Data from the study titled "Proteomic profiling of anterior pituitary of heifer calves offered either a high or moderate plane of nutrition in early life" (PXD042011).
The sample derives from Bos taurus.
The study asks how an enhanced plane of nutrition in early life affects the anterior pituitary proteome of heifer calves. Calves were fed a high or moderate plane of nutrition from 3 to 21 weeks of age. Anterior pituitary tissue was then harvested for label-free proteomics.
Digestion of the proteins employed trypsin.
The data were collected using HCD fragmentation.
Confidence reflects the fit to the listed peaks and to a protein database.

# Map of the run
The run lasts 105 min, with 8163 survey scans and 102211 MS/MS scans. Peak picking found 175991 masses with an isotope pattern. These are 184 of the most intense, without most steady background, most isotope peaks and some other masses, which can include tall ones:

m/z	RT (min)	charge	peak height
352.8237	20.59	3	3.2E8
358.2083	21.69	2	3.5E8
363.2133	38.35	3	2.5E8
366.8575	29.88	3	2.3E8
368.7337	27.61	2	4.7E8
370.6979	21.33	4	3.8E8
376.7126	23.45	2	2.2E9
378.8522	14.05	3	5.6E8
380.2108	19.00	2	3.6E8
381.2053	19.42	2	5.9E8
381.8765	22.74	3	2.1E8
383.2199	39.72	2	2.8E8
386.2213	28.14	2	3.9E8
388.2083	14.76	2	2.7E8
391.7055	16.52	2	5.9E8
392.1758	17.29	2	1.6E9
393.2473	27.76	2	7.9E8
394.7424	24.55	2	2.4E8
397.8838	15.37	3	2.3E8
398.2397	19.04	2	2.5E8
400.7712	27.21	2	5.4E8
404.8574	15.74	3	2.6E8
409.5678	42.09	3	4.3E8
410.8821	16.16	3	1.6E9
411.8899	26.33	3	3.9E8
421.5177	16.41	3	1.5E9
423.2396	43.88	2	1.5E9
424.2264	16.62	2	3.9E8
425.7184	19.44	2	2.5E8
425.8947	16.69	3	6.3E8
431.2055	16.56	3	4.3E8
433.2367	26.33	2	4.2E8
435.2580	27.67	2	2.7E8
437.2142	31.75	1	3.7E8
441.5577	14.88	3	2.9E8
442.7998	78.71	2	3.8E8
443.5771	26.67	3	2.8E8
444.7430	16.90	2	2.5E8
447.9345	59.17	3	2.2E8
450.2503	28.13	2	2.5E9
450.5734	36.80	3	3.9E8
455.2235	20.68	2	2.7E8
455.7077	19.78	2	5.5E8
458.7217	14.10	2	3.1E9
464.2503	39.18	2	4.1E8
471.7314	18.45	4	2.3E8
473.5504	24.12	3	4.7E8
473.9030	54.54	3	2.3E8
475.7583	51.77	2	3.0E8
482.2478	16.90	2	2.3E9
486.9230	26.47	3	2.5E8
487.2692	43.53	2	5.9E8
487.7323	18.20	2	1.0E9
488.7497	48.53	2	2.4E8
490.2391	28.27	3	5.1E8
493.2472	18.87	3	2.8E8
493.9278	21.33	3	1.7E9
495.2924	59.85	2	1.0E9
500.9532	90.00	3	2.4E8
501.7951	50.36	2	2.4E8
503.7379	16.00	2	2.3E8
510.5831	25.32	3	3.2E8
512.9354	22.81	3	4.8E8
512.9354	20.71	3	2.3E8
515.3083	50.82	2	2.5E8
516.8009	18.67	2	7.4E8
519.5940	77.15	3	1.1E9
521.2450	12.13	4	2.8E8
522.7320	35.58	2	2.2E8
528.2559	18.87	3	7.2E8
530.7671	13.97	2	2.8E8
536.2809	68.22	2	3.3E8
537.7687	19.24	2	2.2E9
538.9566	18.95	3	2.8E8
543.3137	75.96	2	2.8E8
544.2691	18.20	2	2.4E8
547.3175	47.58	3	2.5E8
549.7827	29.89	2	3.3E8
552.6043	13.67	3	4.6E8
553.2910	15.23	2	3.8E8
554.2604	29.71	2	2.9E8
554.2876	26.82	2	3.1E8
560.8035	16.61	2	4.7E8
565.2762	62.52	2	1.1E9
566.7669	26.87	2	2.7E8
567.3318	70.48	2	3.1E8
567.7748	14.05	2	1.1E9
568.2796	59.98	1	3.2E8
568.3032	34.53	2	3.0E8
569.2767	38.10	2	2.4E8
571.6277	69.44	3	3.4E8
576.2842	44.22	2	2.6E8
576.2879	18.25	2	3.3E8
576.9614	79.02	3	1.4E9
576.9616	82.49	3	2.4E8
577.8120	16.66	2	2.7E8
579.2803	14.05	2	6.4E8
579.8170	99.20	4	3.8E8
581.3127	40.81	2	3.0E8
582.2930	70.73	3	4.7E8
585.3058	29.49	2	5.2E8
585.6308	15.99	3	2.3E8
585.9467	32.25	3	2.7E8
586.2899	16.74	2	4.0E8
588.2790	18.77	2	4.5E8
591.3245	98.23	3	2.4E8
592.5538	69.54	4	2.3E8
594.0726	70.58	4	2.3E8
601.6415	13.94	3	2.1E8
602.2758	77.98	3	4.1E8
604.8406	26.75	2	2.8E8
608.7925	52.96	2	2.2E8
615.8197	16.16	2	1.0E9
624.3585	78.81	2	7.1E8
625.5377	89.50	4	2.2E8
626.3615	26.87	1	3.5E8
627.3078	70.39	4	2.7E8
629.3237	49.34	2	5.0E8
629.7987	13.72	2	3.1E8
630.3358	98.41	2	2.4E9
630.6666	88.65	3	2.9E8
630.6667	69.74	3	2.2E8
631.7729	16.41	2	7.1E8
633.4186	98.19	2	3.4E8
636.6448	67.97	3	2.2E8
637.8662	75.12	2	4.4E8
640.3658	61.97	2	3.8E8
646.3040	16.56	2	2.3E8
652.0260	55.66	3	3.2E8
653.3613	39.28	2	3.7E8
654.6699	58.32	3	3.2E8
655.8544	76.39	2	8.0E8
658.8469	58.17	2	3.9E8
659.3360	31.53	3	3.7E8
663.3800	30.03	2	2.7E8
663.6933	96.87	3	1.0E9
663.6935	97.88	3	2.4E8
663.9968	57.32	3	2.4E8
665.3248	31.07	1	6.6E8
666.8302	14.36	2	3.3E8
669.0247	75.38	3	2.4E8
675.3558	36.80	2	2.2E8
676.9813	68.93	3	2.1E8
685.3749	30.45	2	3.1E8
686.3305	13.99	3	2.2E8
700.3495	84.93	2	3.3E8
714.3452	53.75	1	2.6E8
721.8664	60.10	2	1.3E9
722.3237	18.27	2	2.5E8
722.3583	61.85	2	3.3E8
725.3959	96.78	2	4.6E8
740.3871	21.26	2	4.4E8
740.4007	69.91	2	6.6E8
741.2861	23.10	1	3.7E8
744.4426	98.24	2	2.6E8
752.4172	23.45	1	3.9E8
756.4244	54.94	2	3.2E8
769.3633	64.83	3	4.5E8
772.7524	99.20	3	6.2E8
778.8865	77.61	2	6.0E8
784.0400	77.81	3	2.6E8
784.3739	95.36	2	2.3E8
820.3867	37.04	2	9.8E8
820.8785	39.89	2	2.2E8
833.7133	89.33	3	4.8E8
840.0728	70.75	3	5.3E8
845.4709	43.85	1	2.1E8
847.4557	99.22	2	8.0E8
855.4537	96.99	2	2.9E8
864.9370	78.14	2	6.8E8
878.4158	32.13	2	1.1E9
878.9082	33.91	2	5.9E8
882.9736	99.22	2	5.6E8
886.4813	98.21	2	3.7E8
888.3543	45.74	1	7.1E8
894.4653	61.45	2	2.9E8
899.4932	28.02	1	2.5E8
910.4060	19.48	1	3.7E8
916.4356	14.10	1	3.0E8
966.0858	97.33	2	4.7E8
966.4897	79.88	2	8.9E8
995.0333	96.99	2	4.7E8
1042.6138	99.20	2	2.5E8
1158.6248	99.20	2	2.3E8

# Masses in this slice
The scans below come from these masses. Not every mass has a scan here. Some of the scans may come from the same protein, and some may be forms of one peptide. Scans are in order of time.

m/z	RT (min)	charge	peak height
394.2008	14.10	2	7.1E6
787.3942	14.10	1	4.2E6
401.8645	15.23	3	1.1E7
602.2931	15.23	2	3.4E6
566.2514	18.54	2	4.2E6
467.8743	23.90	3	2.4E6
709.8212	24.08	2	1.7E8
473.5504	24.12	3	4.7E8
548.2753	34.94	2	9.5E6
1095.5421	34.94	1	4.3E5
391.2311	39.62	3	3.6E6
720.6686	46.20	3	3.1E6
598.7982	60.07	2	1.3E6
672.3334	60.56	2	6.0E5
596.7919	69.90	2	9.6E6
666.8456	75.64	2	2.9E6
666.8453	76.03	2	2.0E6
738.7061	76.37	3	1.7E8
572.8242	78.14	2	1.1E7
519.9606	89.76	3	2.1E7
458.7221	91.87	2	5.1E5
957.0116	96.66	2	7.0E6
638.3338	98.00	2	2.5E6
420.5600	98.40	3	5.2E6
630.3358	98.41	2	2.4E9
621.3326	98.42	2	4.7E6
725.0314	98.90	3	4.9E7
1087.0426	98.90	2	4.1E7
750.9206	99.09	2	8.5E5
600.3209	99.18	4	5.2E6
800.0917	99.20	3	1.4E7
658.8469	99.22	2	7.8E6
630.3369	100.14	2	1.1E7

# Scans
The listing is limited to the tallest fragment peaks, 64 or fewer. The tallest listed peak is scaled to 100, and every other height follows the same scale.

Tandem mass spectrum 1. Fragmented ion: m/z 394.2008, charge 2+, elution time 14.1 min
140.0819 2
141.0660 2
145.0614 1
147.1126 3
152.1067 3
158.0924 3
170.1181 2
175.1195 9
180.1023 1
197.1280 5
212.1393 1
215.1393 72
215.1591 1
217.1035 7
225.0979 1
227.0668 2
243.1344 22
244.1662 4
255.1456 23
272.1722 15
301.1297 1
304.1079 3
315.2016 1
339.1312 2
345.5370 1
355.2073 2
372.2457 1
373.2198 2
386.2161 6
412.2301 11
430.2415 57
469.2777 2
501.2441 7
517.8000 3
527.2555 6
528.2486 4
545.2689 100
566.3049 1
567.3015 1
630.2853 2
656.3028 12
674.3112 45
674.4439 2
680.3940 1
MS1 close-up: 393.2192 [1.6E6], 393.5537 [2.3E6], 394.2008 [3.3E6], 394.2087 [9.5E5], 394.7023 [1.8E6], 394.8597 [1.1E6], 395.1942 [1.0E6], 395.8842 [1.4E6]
Interpretation: LEDGTPR
Probability correct: 99%
Annotated peaks:
- 175.1195: y1 +R
- 272.1722: y2 +P
- 373.2198: y3 +T
- 430.2415: y4 +G
- 545.2689: y5 +D
- 674.3112: y6 +E
- 243.1344: b2 +LE
- 158.0924: y1-NH3
- 255.1456: y2-NH3
- 355.2073: y3-H2O
- 412.2301: y4-H2O
- 527.2555: y5-H2O
- 656.3028: y6-H2O
- 215.1393: a2

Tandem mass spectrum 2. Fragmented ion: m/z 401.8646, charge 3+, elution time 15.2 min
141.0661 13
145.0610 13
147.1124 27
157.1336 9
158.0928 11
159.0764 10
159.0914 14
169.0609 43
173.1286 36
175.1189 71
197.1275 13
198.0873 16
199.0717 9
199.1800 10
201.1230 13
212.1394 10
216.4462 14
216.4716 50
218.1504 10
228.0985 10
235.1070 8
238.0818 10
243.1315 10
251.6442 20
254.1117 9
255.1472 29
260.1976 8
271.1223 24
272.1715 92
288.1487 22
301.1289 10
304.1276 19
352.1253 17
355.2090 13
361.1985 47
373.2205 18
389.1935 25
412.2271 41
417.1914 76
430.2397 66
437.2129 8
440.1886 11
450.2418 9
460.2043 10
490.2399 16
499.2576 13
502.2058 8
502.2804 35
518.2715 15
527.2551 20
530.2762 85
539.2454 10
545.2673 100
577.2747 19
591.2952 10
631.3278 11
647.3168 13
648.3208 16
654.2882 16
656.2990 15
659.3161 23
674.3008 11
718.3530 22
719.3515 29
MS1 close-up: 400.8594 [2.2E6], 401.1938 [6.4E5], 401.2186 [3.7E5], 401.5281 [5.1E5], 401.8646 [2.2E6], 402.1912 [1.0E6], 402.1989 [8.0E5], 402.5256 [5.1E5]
Compared with scan 1, the neutral mass is about 416.18 Da heavier. Shared peaks include that scan's y1, y2, y3, y4 and y5. Moved by the same mass: scan 1's b2 to 659.3161 (b5 here).
Interpretation: MRELEDGTPR
Probability correct: 99%
Annotated peaks:
- 175.1189: y1 +R
- 272.1715: y2 +P
- 373.2205: y3 +T
- 430.2397: y4 +G
- 545.2673: y5 +D
- 288.1487: b2 +MR
- 417.1914: b3 +E
- 530.2762: b4 +L
- 659.3161: b5 +E
- 158.0928: y1-NH3
- 255.1472: y2-NH3
- 355.2090: y3-H2O
- 412.2271: y4-H2O
- 527.2551: y5-H2O
- 656.2990: y6-H2O
- 271.1223: b2-NH3
- 389.1935: a3
- 502.2804: a4
- 141.0661: GT-H2O internal
- 159.0764: GT internal
- 243.1315: EL internal

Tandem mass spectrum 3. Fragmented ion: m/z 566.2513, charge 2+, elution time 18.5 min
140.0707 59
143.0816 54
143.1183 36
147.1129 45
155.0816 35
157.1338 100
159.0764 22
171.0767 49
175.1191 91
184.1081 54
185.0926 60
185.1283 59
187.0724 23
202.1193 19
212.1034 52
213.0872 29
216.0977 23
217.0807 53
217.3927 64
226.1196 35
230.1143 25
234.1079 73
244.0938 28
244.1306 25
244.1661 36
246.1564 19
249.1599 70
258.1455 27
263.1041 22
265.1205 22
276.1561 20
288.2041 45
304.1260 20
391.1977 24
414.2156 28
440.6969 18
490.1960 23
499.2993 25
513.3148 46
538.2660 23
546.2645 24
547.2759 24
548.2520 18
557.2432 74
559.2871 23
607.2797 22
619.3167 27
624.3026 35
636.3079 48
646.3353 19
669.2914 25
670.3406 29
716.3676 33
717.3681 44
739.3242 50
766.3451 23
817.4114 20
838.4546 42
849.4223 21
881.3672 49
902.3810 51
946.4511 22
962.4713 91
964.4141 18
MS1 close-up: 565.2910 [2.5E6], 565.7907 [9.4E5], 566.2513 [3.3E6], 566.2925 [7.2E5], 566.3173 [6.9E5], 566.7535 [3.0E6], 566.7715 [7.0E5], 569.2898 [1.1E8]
Interpretation: QTYDKFDTN
Probability correct: 99%
Annotated peaks:
- 234.1079: y2 +TN
- 624.3026: y5 +KFD
- 739.3242: y6 +D
- 902.3810: y7 +Y
- 230.1143: b2 +QT
- 636.3079: b5 +YDK
- 216.0977: y2-H2O
- 217.0807: y2-NH3
- 607.2797: y5-NH3
- 212.1034: b2-H2O
- 213.0872: b2-NH3
- 490.1960: b4-H2O
- 766.3451: b6-NH3
- 881.3672: b7-NH3
- 440.6969: b7-H2O 2+
- 202.1193: a2
- 557.2432: prec-H2O 2+
- 391.1977: DKF internal

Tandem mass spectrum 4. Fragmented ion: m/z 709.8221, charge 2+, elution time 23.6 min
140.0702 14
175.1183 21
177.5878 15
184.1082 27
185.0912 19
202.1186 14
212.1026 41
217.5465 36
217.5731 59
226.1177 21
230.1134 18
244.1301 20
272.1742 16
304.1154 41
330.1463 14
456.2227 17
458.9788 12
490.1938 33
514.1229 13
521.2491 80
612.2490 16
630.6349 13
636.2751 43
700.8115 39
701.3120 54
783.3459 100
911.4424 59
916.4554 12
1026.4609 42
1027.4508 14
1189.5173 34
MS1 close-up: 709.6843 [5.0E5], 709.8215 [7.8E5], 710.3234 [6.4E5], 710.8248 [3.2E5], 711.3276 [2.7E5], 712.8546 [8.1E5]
Compared with scan 3, the neutral mass is about 287.14 Da heavier. Shared peaks include that scan's b2. Moved by the same mass: scan 3's y2 to 521.2491 (y4 here), y5 to 911.4424 (y7 here), y6 to 1026.4609 (y8 here), y7 to 1189.5173 (y9 here).
Interpretation: QTYDKFDTNMR
Probability correct: 99%
Annotated peaks:
- 175.1183: y1 +R
- 521.2491: y4 +TNM
- 636.2751: y5 +D
- 783.3459: y6 +F
- 911.4424: y7 +K
- 456.2227: y7 2+
- 1026.4609: y8 +D
- 1189.5173: y9 +Y
- 230.1134: b2 +QT
- 212.1026: b2-H2O
- 490.1938: b4-H2O
- 202.1186: a2
- 700.8115: prec-H2O 2+
- 701.3120: prec-NH3 2+
- 244.1301: DK internal

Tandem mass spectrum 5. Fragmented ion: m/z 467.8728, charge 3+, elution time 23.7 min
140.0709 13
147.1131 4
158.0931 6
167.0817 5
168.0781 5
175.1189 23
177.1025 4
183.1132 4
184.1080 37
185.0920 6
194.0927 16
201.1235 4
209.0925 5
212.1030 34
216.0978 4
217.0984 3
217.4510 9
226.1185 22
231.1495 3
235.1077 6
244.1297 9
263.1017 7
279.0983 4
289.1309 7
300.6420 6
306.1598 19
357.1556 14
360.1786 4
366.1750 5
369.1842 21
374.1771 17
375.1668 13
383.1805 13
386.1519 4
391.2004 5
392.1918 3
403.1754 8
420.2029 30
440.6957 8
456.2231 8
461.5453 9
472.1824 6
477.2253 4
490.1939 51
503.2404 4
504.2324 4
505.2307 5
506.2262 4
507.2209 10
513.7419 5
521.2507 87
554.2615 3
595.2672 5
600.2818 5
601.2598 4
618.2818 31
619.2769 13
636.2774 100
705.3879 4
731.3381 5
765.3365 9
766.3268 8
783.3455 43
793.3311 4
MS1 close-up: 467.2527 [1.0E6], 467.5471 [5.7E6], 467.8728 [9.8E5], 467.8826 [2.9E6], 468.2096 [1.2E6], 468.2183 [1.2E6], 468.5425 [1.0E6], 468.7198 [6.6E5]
Relative to scan 4, this peptide measures about 17.03 Da lighter. The peaks in common include scan 4's y1, y4, y5, y6 and y7 2+.
Interpretation: [Gln->pyro-Glu]-QTYDKFDTNMR
Probability correct: 99%
Annotated peaks:
- 175.1189: y1 +R
- 306.1598: y2 +M
- 420.2029: y3 +N
- 521.2507: y4 +T
- 636.2774: y5 +D
- 783.3455: y6 +F
- 456.2231: y7 2+ +K
- 513.7419: y8 2+ +D
- 595.2672: y9 2+ +Y
- 619.2769: b5
- 158.0931: y1-NH3
- 289.1309: y2-NH3
- 403.1754: y3-NH3
- 503.2404: y4-H2O
- 765.3365: y6-H2O
- 601.2598: b5-H2O
- 185.0920: a2
- 216.0978: TN internal
- 235.1077: FD-CO internal
- 244.1297: DK internal
- 263.1017: FD internal
- 279.0983: YD internal
- 391.2004: DKF internal
- 506.2262: DKFD internal
- 554.2615: YDKF internal

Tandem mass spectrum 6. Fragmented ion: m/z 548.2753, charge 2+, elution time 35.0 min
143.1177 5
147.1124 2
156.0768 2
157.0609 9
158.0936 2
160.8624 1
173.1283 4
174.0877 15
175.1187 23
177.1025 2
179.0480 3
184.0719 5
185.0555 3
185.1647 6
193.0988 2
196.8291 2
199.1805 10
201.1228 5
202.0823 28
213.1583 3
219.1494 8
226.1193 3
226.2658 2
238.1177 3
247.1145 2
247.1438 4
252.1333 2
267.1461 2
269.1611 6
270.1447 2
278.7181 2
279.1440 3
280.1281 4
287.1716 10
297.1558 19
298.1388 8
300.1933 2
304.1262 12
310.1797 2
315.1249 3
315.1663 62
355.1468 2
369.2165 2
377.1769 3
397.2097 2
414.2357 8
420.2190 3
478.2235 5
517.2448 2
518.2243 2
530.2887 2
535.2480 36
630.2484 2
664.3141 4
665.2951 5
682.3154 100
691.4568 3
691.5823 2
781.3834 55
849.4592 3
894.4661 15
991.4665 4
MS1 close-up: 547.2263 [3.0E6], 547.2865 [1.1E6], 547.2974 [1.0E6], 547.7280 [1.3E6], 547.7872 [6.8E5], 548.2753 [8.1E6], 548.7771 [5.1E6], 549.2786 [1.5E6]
Interpretation: NSLVFGTSDR
Probability correct: 99%
Annotated peaks:
- 175.1187: y1 +R
- 377.1769: y3 +SD
- 478.2235: y4 +T
- 535.2480: y5 +G
- 682.3154: y6 +F
- 781.3834: y7 +V
- 894.4661: y8 +L
- 202.0823: b2 +NS
- 315.1663: b3 +L
- 414.2357: b4 +V
- 158.0936: y1-NH3
- 518.2243: y5-NH3
- 665.2951: y6-NH3
- 184.0719: b2-H2O
- 185.0555: b2-NH3
- 297.1558: b3-H2O
- 298.1388: b3-NH3
- 397.2097: b4-NH3
- 174.0877: a2
- 287.1716: a3
- 173.1283: SL-CO internal
- 185.1647: LV-CO internal
- 201.1228: SL internal
- 213.1583: LV internal
- 219.1494: VF-CO internal
- 247.1438: VF internal
- 300.1933: SLV internal

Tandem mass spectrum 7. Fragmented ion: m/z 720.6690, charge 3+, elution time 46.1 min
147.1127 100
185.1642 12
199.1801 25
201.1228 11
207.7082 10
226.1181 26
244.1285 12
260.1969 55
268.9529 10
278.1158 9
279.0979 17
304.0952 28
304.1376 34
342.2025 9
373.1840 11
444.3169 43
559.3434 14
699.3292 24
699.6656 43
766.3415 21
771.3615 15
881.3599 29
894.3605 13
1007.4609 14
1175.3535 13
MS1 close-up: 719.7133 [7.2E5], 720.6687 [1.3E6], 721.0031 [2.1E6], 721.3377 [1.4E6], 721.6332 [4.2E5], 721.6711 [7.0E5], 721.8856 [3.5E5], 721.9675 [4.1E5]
Interpretation: [Gln->pyro-Glu]-QTYDKFDTNM[Oxidation]RSDDALLK
Probability correct: 90%
Annotated peaks:
- 147.1127: y1 +K
- 260.1969: y2 +L
- 444.3169: y4 +AL
- 559.3434: y5 +D
- 771.3615: y13 2+
- 766.3415: b6
- 881.3599: b7 +D
- 894.3605: b15 2+
- 699.3292: prec-CH4SO 3+
- 244.1285: DK internal
- 279.0979: YD internal
- 699.6656: prec-CH4SO 3+ isotope

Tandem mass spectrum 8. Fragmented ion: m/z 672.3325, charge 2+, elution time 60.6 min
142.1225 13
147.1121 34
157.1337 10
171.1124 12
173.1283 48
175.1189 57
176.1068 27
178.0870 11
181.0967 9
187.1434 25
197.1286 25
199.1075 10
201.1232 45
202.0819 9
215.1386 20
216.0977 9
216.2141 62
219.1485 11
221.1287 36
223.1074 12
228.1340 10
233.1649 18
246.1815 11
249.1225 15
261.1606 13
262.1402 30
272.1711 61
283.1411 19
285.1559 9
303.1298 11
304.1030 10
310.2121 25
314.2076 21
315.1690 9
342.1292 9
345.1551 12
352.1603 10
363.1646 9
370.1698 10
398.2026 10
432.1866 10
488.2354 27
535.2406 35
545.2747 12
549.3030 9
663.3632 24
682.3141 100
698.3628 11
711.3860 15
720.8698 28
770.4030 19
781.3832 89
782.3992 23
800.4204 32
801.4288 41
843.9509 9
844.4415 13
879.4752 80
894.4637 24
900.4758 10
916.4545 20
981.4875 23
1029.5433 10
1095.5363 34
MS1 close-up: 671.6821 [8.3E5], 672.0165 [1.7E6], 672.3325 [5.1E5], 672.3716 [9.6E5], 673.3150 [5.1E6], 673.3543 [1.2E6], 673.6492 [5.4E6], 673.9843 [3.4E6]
Compared with scan 6, the neutral mass is about 248.11 Da heavier. The peaks in common include scan 6's y1, y5, y6, y7 and y8.
Interpretation: FTNSLVFGTSDR
Probability correct: 99%
Annotated peaks:
- 175.1189: y1 +R
- 535.2406: y5
- 682.3141: y6 +F
- 781.3832: y7 +V
- 894.4637: y8 +L
- 981.4875: y9 +S
- 1095.5363: y10 +N
- 249.1225: b2 +FT
- 363.1646: b3 +N
- 345.1551: b3-H2O
- 432.1866: b4-H2O
- 545.2747: b5-H2O
- 221.1287: a2
- 303.1298: TNS internal

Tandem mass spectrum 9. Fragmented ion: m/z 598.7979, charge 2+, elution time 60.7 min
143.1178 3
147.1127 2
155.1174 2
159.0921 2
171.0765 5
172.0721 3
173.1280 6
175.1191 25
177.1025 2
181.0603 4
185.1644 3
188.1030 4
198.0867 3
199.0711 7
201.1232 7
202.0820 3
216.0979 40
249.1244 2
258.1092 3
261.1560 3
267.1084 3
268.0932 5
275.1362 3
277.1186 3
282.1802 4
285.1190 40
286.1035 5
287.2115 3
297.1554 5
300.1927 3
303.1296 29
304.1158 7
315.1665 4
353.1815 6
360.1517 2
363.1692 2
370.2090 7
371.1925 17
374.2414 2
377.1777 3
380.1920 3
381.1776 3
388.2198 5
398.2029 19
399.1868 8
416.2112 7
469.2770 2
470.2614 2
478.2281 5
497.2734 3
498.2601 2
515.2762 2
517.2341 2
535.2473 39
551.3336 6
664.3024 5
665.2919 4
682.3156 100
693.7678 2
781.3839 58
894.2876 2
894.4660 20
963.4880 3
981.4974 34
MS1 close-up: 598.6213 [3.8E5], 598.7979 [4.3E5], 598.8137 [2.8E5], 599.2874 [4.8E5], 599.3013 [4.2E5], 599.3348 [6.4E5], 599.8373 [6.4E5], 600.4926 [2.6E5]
Relative to scan 6, the neutral mass is about 101.05 Da heavier. Shared peaks include that scan's y1, y3, y4, y5, y6, y7 and y8. Shifted by that mass: scan 6's b2 to 303.1296 (b3 here), b3 to 416.2112 (b4 here).
Interpretation: TNSLVFGTSDR
Probability correct: 99%
Annotated peaks:
- 175.1191: y1 +R
- 377.1777: y3 +SD
- 478.2281: y4 +T
- 535.2473: y5 +G
- 682.3156: y6 +F
- 781.3839: y7 +V
- 894.4660: y8 +L
- 981.4974: y9 +S
- 216.0979: b2 +TN
- 303.1296: b3 +S
- 416.2112: b4 +L
- 360.1517: y3-NH3
- 517.2341: y5-H2O
- 664.3024: y6-H2O
- 665.2919: y6-NH3
- 963.4880: y9-H2O
- 198.0867: b2-H2O
- 199.0711: b2-NH3
- 285.1190: b3-H2O
- 286.1035: b3-NH3
- 398.2029: b4-H2O
- 399.1868: b4-NH3
- 497.2734: b5-H2O
- 498.2601: b5-NH3
- 188.1030: a2
- 275.1362: a3
- 388.2198: a4
- 173.1280: SL-CO internal
- 201.1232: SL internal
- 202.0820: NS internal
- 282.1802: SLV-H2O internal
- 297.1554: NSL-H2O internal
- 300.1927: SLV internal
- 304.1158: TSD internal
- 315.1665: NSL internal

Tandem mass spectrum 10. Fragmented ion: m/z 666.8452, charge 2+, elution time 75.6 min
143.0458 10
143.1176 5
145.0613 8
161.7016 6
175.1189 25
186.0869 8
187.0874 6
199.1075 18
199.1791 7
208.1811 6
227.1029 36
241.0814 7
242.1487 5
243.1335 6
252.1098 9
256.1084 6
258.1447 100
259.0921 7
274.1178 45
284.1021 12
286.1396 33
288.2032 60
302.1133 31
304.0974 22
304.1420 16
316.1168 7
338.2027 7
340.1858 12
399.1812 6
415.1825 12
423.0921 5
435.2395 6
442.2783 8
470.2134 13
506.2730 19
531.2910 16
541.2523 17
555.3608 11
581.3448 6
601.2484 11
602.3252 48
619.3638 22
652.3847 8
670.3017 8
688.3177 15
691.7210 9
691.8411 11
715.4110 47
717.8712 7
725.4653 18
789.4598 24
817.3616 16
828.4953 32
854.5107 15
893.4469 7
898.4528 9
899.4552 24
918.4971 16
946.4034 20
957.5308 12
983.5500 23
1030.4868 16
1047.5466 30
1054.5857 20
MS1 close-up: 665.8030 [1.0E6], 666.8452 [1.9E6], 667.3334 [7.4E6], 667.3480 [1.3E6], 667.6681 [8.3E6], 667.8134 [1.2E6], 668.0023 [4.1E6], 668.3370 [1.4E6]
Interpretation: [Carbamidomethyl]-DLEEGILALM[Oxidation]R
Probability correct: 65%
Not ruled out: D[Carbamidomethyl]LEEGILALM[Oxidation]R (confidence 5%)
Localization is not certain.
Annotated peaks (best match):
- 175.1189: y1 +R
- 435.2395: y3 +LM[Oxidation]
- 506.2730: y4 +A
- 619.3638: y5 +L
- 789.4598: y7 +GI
- 918.4971: y8 +E
- 1047.5466: y9 +E
- 286.1396: b2 +[Carbamidomethyl]-DL
- 415.1825: b3 +E
- 601.2484: b5 +EG
- 898.4528: b8 +ILA
- 304.1420: y2-H2O
- 442.2783: y4-CH4SO
- 555.3608: y5-CH4SO
- 602.3252: y5-NH3
- 715.4110: y6-NH3
- 725.4653: y7-CH4SO
- 854.5107: y8-CH4SO
- 983.5500: y9-CH4SO
- 145.0613: a1
- 258.1447: a2

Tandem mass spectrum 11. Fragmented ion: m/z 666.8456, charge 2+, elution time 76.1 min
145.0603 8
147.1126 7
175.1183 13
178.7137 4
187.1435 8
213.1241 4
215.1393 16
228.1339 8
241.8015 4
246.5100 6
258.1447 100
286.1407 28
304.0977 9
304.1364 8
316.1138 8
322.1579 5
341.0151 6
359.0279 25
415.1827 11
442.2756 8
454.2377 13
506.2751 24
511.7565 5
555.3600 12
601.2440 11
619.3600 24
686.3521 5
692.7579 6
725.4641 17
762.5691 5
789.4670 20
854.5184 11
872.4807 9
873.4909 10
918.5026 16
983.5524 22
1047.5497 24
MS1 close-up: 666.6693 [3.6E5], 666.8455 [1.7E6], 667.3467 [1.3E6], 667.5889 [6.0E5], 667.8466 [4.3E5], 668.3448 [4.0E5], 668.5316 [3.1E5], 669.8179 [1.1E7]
Interpretation: [Carbamidomethyl]-DLEEGILALM[Oxidation]R
Probability correct: 70%
Annotated peaks:
- 175.1183: y1 +R
- 322.1579: y2 +M[Oxidation]
- 506.2751: y4 +AL
- 619.3600: y5 +L
- 789.4670: y7 +GI
- 918.5026: y8 +E
- 1047.5497: y9 +E
- 286.1407: b2 +[Carbamidomethyl]-DL
- 415.1827: b3 +E
- 601.2440: b5 +EG
- 442.2756: y4-CH4SO
- 555.3600: y5-CH4SO
- 725.4641: y7-CH4SO
- 983.5524: y9-CH4SO
- 145.0603: a1
- 258.1447: a2
- 316.1138: EEG internal

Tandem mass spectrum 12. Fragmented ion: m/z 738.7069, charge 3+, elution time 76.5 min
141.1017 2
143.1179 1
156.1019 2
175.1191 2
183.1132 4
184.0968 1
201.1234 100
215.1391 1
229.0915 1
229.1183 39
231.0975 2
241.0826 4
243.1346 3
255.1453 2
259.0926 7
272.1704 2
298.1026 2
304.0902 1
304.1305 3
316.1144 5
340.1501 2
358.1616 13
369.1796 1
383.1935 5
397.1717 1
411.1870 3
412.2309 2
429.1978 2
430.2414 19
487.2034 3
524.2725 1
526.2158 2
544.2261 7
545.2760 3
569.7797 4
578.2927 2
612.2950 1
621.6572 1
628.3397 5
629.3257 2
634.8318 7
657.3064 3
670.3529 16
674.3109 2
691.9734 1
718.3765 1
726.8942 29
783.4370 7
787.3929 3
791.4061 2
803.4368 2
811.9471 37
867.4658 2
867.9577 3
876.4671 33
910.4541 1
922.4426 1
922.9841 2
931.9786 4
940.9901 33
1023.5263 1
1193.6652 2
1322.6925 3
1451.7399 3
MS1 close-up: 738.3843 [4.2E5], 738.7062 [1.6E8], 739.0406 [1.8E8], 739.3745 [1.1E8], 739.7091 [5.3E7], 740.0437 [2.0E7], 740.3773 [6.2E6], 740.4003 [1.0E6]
Interpretation: unknown

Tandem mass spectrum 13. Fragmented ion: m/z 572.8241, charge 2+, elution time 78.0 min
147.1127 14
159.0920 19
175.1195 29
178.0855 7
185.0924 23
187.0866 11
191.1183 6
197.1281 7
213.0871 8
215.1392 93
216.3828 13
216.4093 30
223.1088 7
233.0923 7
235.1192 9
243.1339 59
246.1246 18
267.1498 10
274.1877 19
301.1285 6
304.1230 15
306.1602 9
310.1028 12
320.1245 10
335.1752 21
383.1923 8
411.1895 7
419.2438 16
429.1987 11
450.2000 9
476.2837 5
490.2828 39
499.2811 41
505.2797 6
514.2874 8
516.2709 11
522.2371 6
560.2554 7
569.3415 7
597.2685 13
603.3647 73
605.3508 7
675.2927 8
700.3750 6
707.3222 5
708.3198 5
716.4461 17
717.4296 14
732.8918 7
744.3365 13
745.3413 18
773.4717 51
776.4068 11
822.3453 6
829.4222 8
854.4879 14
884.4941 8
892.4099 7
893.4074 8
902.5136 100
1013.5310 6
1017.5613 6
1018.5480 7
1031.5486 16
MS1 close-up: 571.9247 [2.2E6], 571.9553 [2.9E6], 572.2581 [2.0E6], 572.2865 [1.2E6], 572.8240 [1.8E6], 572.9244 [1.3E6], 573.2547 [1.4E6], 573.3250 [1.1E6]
Interpretation: LEEGILALMR
Probability correct: 99%
Annotated peaks:
- 175.1195: y1 +R
- 306.1602: y2 +M
- 419.2438: y3 +L
- 490.2828: y4 +A
- 603.3647: y5 +L
- 716.4461: y6 +I
- 773.4717: y7 +G
- 902.5136: y8 +E
- 1031.5486: y9 +E
- 243.1339: b2 +LE
- 429.1987: b4 +EG
- 411.1895: b4-H2O
- 215.1392: a2

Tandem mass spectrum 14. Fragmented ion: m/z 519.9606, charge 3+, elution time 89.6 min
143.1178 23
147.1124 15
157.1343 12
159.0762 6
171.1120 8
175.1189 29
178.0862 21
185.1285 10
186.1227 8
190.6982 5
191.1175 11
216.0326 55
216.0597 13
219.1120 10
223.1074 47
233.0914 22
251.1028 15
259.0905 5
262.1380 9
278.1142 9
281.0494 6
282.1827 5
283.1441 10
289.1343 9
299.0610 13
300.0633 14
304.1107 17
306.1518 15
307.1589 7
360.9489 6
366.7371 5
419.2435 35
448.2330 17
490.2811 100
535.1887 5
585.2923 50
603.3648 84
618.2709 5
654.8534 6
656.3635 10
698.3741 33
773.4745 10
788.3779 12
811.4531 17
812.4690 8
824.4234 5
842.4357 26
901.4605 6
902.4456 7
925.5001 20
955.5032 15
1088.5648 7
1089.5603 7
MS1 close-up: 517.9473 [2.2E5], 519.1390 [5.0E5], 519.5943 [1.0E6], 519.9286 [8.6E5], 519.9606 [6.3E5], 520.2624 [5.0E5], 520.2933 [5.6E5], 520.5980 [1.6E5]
Interpretation: [Carbamidomethyl]-LKDLEEGILALMR
Probability correct: 45%
Not ruled out: LK[Carbamidomethyl]DLEEGILALMR (confidence 20%)
Localization is not certain.
Annotated peaks (best match):
- 175.1189: y1 +R
- 419.2435: y3 +LM
- 490.2811: y4 +A
- 603.3648: y5 +L
- 773.4745: y7 +GI
- 171.1120: b1 +[Carbamidomethyl]-L
- 656.3635: b5
- 842.4357: b7 +EG
- 955.5032: b8 +I
- 289.1343: y2-NH3
- 282.1827: b2-NH3
- 824.4234: b7-H2O
- 143.1178: a1

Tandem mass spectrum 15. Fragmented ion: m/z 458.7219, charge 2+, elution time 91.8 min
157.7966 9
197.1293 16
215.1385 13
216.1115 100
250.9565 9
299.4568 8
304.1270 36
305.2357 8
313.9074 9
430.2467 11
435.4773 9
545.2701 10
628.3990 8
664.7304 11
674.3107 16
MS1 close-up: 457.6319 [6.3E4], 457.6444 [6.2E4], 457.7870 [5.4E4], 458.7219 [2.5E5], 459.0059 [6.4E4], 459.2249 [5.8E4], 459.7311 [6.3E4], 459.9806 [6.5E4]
Relative to scan 1, this peptide measures about 129.04 Da heavier. Recurring here: scan 1's y4, y5 and y6.
Interpretation: ELEDGTPR
Probability correct: 90%
Annotated peaks:
- 430.2467: y4
- 545.2701: y5 +D
- 674.3107: y6 +E
- 215.1385: a2

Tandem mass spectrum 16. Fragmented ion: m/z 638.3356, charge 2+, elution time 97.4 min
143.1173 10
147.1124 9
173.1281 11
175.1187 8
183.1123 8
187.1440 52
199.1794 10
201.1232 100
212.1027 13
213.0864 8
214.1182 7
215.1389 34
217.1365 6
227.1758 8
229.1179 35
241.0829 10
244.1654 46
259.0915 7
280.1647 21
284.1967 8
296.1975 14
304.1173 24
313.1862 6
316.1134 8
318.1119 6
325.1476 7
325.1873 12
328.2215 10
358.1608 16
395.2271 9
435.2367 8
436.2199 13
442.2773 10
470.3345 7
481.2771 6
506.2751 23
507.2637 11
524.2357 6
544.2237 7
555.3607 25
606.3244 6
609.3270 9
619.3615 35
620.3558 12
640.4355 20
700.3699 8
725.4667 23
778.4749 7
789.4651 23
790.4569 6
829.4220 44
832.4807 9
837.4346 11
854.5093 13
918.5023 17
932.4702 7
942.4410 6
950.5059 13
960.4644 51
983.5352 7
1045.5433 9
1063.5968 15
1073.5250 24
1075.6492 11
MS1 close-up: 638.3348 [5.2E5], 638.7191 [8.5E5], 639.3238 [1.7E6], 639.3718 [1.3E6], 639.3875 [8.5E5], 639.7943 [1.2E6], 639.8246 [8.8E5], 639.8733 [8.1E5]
Interpretation: DLEEGILALM[Oxidation]R
Probability correct: 99%
Annotated peaks:
- 175.1187: y1 +R
- 435.2367: y3 +LM[Oxidation]
- 506.2751: y4 +A
- 619.3615: y5 +L
- 789.4651: y7 +GI
- 918.5023: y8 +E
- 229.1179: b2 +DL
- 358.1608: b3 +E
- 544.2237: b5 +EG
- 442.2773: y4-CH4SO
- 555.3607: y5-CH4SO
- 725.4667: y7-CH4SO
- 854.5093: y8-CH4SO
- 201.1232: a2
- 284.1967: GIL internal
- 316.1134: EEG internal

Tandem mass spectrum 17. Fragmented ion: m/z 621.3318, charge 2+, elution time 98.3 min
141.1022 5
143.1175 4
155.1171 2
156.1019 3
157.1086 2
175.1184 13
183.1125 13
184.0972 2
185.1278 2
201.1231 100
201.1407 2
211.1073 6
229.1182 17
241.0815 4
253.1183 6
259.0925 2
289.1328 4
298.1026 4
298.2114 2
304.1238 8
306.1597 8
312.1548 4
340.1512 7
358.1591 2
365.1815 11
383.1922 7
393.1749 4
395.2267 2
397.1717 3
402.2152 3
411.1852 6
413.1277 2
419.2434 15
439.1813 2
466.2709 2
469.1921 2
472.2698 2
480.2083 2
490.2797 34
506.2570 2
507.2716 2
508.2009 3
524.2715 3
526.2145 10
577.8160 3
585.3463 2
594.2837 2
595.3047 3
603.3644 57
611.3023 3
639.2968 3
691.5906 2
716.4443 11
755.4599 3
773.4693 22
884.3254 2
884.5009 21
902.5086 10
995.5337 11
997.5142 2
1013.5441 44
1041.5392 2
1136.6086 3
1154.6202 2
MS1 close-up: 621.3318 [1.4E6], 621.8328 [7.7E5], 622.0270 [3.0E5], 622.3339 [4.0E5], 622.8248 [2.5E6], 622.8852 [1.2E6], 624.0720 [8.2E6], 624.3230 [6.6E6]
Interpretation: DLEE[Dehydrated]GILALMR
Probability correct: 45%
Not ruled out: DLE[Dehydrated]EGILALMR (confidence 45%)
Localization is not certain.
Annotated peaks (best match):
- 175.1184: y1 +R
- 306.1597: y2 +M
- 419.2434: y3 +L
- 490.2797: y4 +A
- 603.3644: y5 +L
- 716.4443: y6 +I
- 773.4693: y7 +G
- 884.5009: y8 +E[Dehydrated]
- 1013.5441: y9 +E
- 507.2716: y9 2+
- 229.1182: b2 +DL
- 358.1591: b3 +E
- 469.1921: b4 +E[Dehydrated]
- 526.2145: b5 +G
- 639.2968: b6 +I
- 157.1086: y1-H2O
- 289.1328: y2-NH3
- 402.2152: y3-NH3
- 472.2698: y4-H2O
- 995.5337: y9-H2O
- 211.1073: b2-H2O
- 340.1512: b3-H2O
- 508.2009: b5-H2O
- 201.1231: a2
- 611.3023: a6
- 185.1278: LA internal
- 241.0815: EE[Dehydrated] internal
- 298.1026: EE[Dehydrated]G internal
- 298.2114: ILA internal
- 395.2267: E[Dehydrated]GIL internal
- 411.1852: LEE[Dehydrated]G internal

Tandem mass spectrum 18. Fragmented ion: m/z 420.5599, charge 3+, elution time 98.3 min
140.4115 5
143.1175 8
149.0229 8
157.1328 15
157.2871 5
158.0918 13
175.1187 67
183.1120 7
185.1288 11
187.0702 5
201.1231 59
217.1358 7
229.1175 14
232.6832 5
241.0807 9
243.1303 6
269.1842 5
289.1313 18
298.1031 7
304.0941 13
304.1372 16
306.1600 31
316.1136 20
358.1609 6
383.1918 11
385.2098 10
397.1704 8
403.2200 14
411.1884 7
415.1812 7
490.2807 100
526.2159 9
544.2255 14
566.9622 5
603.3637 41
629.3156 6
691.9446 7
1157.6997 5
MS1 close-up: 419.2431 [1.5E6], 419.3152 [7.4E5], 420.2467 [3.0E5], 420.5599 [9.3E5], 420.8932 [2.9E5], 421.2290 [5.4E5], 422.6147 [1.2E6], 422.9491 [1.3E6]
Compared with scan 16, the neutral mass is about 16.00 Da lighter. The peaks in common include scan 16's b2, b3, b5 and y1. Moved by the same mass: that scan's y4 to 490.2807, y5 to 603.3637.
Interpretation: DLEEGILALMR
Probability correct: 98%
Annotated peaks:
- 175.1187: y1 +R
- 306.1600: y2 +M
- 490.2807: y4 +AL
- 603.3637: y5 +L
- 229.1175: b2 +DL
- 358.1609: b3 +E
- 544.2255: b5 +EG
- 158.0918: y1-NH3
- 289.1313: y2-NH3
- 526.2159: b5-H2O
- 201.1231: a2
- 157.1328: LA-CO internal
- 185.1288: LA internal
- 187.0702: EG internal
- 298.1031: EEG-H2O internal
- 316.1136: EEG internal

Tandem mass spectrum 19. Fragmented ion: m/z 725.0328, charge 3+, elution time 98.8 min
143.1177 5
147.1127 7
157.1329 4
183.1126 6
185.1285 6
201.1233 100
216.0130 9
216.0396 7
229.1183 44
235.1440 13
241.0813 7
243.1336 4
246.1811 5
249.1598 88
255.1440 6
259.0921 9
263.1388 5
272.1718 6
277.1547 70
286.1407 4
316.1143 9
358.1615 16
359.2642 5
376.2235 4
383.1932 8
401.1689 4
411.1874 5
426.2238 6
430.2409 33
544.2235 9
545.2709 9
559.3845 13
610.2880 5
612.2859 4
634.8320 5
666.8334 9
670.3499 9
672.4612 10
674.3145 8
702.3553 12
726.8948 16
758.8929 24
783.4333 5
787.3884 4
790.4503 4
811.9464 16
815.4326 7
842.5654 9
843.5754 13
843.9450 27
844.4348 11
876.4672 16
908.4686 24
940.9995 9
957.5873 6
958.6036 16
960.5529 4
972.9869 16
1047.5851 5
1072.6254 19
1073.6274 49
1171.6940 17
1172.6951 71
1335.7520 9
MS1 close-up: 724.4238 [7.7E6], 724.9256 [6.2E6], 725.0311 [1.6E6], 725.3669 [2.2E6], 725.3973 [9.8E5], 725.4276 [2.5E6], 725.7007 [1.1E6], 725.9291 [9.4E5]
Compared with scan 16, this peptide measures about 897.42 Da heavier. The peaks in common include that scan's b2, b3 and b5.
Interpretation: DLEEGILALM[Oxidation]RELEDGTPR
Probability correct: 99%
Annotated peaks:
- 272.1718: y2 +PR
- 430.2409: y4 +GT
- 545.2709: y5 +D
- 674.3145: y6 +E
- 787.3884: y7 +L
- 610.2880: y10 2+ +M[Oxidation]RE
- 666.8334: y11 2+ +L
- 702.3553: y12 2+ +A
- 758.8929: y13 2+ +L
- 815.4326: y14 2+ +I
- 843.9450: y15 2+ +G
- 908.4686: y16 2+ +E
- 972.9869: y17 2+ +E
- 229.1183: b2 +DL
- 358.1615: b3 +E
- 544.2235: b5 +EG
- 255.1440: y2-NH3
- 634.8320: y11-CH4SO 2+
- 670.3499: y12-CH4SO 2+
- 726.8948: y13-CH4SO 2+
- 783.4333: y14-CH4SO 2+
- 811.9464: y15-CH4SO 2+
- 876.4672: y16-CH4SO 2+
- 201.1233: a2
- 316.1143: EEG internal

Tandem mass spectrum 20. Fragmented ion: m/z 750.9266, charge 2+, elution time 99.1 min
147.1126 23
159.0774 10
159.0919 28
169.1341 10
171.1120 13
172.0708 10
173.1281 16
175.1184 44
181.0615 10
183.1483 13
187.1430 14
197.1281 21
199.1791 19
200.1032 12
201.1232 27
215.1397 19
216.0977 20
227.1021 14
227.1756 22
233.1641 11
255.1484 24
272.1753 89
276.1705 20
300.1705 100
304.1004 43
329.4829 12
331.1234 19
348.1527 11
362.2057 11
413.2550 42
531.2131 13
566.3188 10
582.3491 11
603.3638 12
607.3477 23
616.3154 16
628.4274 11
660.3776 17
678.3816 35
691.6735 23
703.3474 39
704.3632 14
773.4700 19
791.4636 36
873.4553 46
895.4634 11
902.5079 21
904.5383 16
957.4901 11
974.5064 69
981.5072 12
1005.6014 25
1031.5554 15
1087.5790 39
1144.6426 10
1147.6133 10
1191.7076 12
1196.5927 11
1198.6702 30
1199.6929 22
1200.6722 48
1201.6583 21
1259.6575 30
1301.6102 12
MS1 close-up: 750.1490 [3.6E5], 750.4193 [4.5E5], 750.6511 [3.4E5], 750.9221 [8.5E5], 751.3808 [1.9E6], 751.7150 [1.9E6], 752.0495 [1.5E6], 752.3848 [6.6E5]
Compared with scan 13, this peptide measures about 356.20 Da heavier. Shared peaks include that scan's y1, y5, y7, y8 and y9.
Interpretation: LKDLEEGILALMR
Probability correct: 90%
Annotated peaks:
- 175.1184: y1 +R
- 603.3638: y5
- 773.4700: y7 +GI
- 902.5079: y8 +E
- 1031.5554: y9 +E
- 1144.6426: y10 +L
- 1259.6575: y11 +D
Further peaks fit a co-eluting peptide: WLLLTGISAQQNR (2+, m/z 750.42): b2 300.1705, b3 413.2550, y5 616.3154, y6 703.3474, y8 873.4553, y9 974.5064, y10 1087.5790, y11 1200.6722

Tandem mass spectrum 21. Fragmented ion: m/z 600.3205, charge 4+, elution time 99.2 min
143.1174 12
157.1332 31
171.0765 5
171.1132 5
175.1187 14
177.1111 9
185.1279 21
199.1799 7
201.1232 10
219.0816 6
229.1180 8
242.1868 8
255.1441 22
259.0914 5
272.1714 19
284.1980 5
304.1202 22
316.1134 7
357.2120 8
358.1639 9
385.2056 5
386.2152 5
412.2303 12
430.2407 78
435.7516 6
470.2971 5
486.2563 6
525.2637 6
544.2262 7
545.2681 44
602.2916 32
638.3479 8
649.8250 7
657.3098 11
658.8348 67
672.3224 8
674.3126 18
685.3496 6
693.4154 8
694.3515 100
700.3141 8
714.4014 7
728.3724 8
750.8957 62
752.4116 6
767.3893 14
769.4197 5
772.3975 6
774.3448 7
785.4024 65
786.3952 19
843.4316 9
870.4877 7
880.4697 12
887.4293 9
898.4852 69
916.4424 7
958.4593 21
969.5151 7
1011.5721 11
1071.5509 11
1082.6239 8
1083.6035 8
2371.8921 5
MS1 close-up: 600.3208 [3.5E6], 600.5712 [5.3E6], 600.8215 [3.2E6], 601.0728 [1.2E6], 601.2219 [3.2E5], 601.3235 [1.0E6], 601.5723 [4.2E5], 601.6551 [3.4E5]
Relative to scan 2, this peptide measures about 1194.68 Da heavier. Recurring here: scan 2's y1, y2, y4 and y5.
Interpretation: LKDLEEGILALMRELEDGTPR
Probability correct: 99%
Annotated peaks:
- 175.1187: y1 +R
- 272.1714: y2 +P
- 430.2407: y4 +GT
- 545.2681: y5 +D
- 674.3126: y6 +E
- 916.4424: y8 +EL
- 602.2916: y10 2+ +MR
- 658.8348: y11 2+ +L
- 694.3515: y12 2+ +A
- 750.8957: y13 2+ +L
- 242.1868: b2 +LK
- 357.2120: b3 +D
- 470.2971: b4 +L
- 785.4024: b7 +EEG
- 898.4852: b8 +I
- 1011.5721: b9 +L
- 255.1441: y2-NH3
- 412.2303: y4-H2O
- 649.8250: y11-H2O 2+
- 685.3496: y12-H2O 2+
- 767.3893: b7-H2O
- 880.4697: b8-H2O
- 870.4877: a8
- 143.1174: GI-CO internal
- 157.1332: LA-CO internal
- 171.1132: GI internal
- 185.1279: LA internal
- 201.1232: DL-CO internal
- 229.1180: DL internal
- 259.0914: EE internal
- 284.1980: GIL internal
- 316.1134: EEG internal
- 486.2563: KDLE internal

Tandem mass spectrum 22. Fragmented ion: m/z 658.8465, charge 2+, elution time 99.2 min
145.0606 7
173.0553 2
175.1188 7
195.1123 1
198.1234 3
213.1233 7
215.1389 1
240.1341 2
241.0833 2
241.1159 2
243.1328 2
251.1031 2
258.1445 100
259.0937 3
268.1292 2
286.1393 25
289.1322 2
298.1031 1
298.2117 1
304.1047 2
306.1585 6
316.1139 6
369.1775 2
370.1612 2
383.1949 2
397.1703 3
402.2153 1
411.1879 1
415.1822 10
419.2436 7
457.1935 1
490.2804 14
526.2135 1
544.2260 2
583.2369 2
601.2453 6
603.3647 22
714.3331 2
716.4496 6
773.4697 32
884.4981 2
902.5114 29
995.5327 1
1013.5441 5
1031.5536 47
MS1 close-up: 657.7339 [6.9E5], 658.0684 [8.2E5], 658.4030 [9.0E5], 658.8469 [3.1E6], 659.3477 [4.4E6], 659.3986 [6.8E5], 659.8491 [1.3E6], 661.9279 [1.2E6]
Compared with scan 18, this peptide measures about 57.02 Da heavier. Shared peaks include that scan's y1, y2, y4 and y5. Moved by the same mass: scan 18's b2 to 286.1393, b3 to 415.1822, b5 to 601.2453.
Interpretation: [Carbamidomethyl]-DLEEGILALMR
Probability correct: 70%
Not ruled out: D[Carbamidomethyl]LEEGILALMR (confidence 20%)
Localization is not certain.
Annotated peaks (best match):
- 175.1188: y1 +R
- 306.1585: y2 +M
- 419.2436: y3 +L
- 490.2804: y4 +A
- 603.3647: y5 +L
- 716.4496: y6 +I
- 773.4697: y7 +G
- 902.5114: y8 +E
- 1031.5536: y9 +E
- 173.0553: b1 +[Carbamidomethyl]-D
- 286.1393: b2 +L
- 415.1822: b3 +E
- 544.2260: b4 +E
- 601.2453: b5 +G
- 714.3331: b6 +I
- 289.1322: y2-NH3
- 402.2153: y3-NH3
- 884.4981: y8-H2O
- 1013.5441: y9-H2O
- 268.1292: b2-H2O
- 397.1703: b3-H2O
- 526.2135: b4-H2O
- 583.2369: b5-H2O
- 145.0606: a1
- 258.1445: a2
- 215.1389: LE-CO internal
- 241.0833: EE-H2O internal
- 243.1328: LE internal
- 259.0937: EE internal
- 298.1031: EEG-H2O internal
- 298.2117: ILA internal
- 316.1139: EEG internal

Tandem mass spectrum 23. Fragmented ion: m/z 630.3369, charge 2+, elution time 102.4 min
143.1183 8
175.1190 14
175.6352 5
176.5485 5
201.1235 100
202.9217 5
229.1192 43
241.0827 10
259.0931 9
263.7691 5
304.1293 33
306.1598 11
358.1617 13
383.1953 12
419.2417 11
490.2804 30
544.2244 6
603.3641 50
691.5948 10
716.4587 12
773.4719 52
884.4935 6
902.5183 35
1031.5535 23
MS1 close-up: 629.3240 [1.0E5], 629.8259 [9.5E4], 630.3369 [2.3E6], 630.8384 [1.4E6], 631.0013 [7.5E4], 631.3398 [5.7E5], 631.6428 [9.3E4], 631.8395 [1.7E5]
The same neutral mass as scan 18, in a different charge state, but 4 min later. Shared peaks include scan 18's b2, b3, b5, y1, y2, y4 and y5.
Interpretation: DLEEGILALMR
Probability correct: 99%
Annotated peaks:
- 175.1190: y1 +R
- 306.1598: y2 +M
- 419.2417: y3 +L
- 490.2804: y4 +A
- 603.3641: y5 +L
- 773.4719: y7 +GI
- 902.5183: y8 +E
- 1031.5535: y9 +E
- 229.1192: b2 +DL
- 358.1617: b3 +E
- 544.2244: b5 +EG
- 884.4935: y8-H2O
- 201.1235: a2
- 241.0827: EE-H2O internal
- 259.0931: EE internal

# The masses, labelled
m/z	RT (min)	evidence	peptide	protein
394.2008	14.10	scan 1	LEDGTPR	GH1
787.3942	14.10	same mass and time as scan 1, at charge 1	LEDGTPR	GH1
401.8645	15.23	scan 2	MRELEDGTPR	GH1
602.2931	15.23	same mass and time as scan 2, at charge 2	MRELEDGTPR	GH1
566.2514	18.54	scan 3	QTYDKFDTN	GH1
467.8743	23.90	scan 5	[Gln->pyro-Glu]-QTYDKFDTNMR	GH1
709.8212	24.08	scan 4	QTYDKFDTNMR	GH1
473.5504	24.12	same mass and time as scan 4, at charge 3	QTYDKFDTNMR	GH1
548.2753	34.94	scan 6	NSLVFGTSDR	GH1
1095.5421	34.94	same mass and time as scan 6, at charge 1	NSLVFGTSDR	GH1
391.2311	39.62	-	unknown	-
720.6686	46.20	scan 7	[Gln->pyro-Glu]-QTYDKFDTNM[Oxidation]RSDDALLK	GH1
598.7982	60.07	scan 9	TNSLVFGTSDR	GH1
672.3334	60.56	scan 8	FTNSLVFGTSDR	GH1
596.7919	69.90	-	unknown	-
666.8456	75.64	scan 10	[Carbamidomethyl]-DLEEGILALM[Oxidation]R (uncertain)	GH1, if the peptide is right
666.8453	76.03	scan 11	[Carbamidomethyl]-DLEEGILALM[Oxidation]R (uncertain)	GH1, if the peptide is right
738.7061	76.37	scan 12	unknown	-
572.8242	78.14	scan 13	LEEGILALMR	GH1
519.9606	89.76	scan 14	[Carbamidomethyl]-LKDLEEGILALMR (only a guess)	GH1, if the peptide is right
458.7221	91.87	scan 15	ELEDGTPR	GH1
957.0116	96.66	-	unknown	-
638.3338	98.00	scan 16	DLEEGILALM[Oxidation]R	GH1
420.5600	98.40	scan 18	DLEEGILALMR	GH1
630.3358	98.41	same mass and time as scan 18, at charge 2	DLEEGILALMR	GH1
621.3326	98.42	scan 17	DLEE[Dehydrated]GILALMR (site uncertain)	GH1
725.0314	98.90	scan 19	DLEEGILALM[Oxidation]RELEDGTPR	GH1
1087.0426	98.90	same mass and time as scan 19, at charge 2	DLEEGILALM[Oxidation]RELEDGTPR	GH1
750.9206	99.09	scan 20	LKDLEEGILALMR	GH1
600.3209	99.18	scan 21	LKDLEEGILALMRELEDGTPR	GH1
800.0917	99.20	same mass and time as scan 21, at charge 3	LKDLEEGILALMRELEDGTPR	GH1
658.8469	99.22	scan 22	[Carbamidomethyl]-DLEEGILALMR (site uncertain)	GH1
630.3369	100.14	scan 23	DLEEGILALMR	GH1

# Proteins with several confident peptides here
- Scans 1, 2, 3, 4, 5, 6, 7, 8, 9, 13, 15, 16, 17, 18, 19, 20, 21, 22 and 23: 14 peptides of Somatotropin (GH1, P01246). These scans cover residues 123-134, 139-159 and 166-183 of its 217 residues. Scans 10, 11 and 14 may belong here too.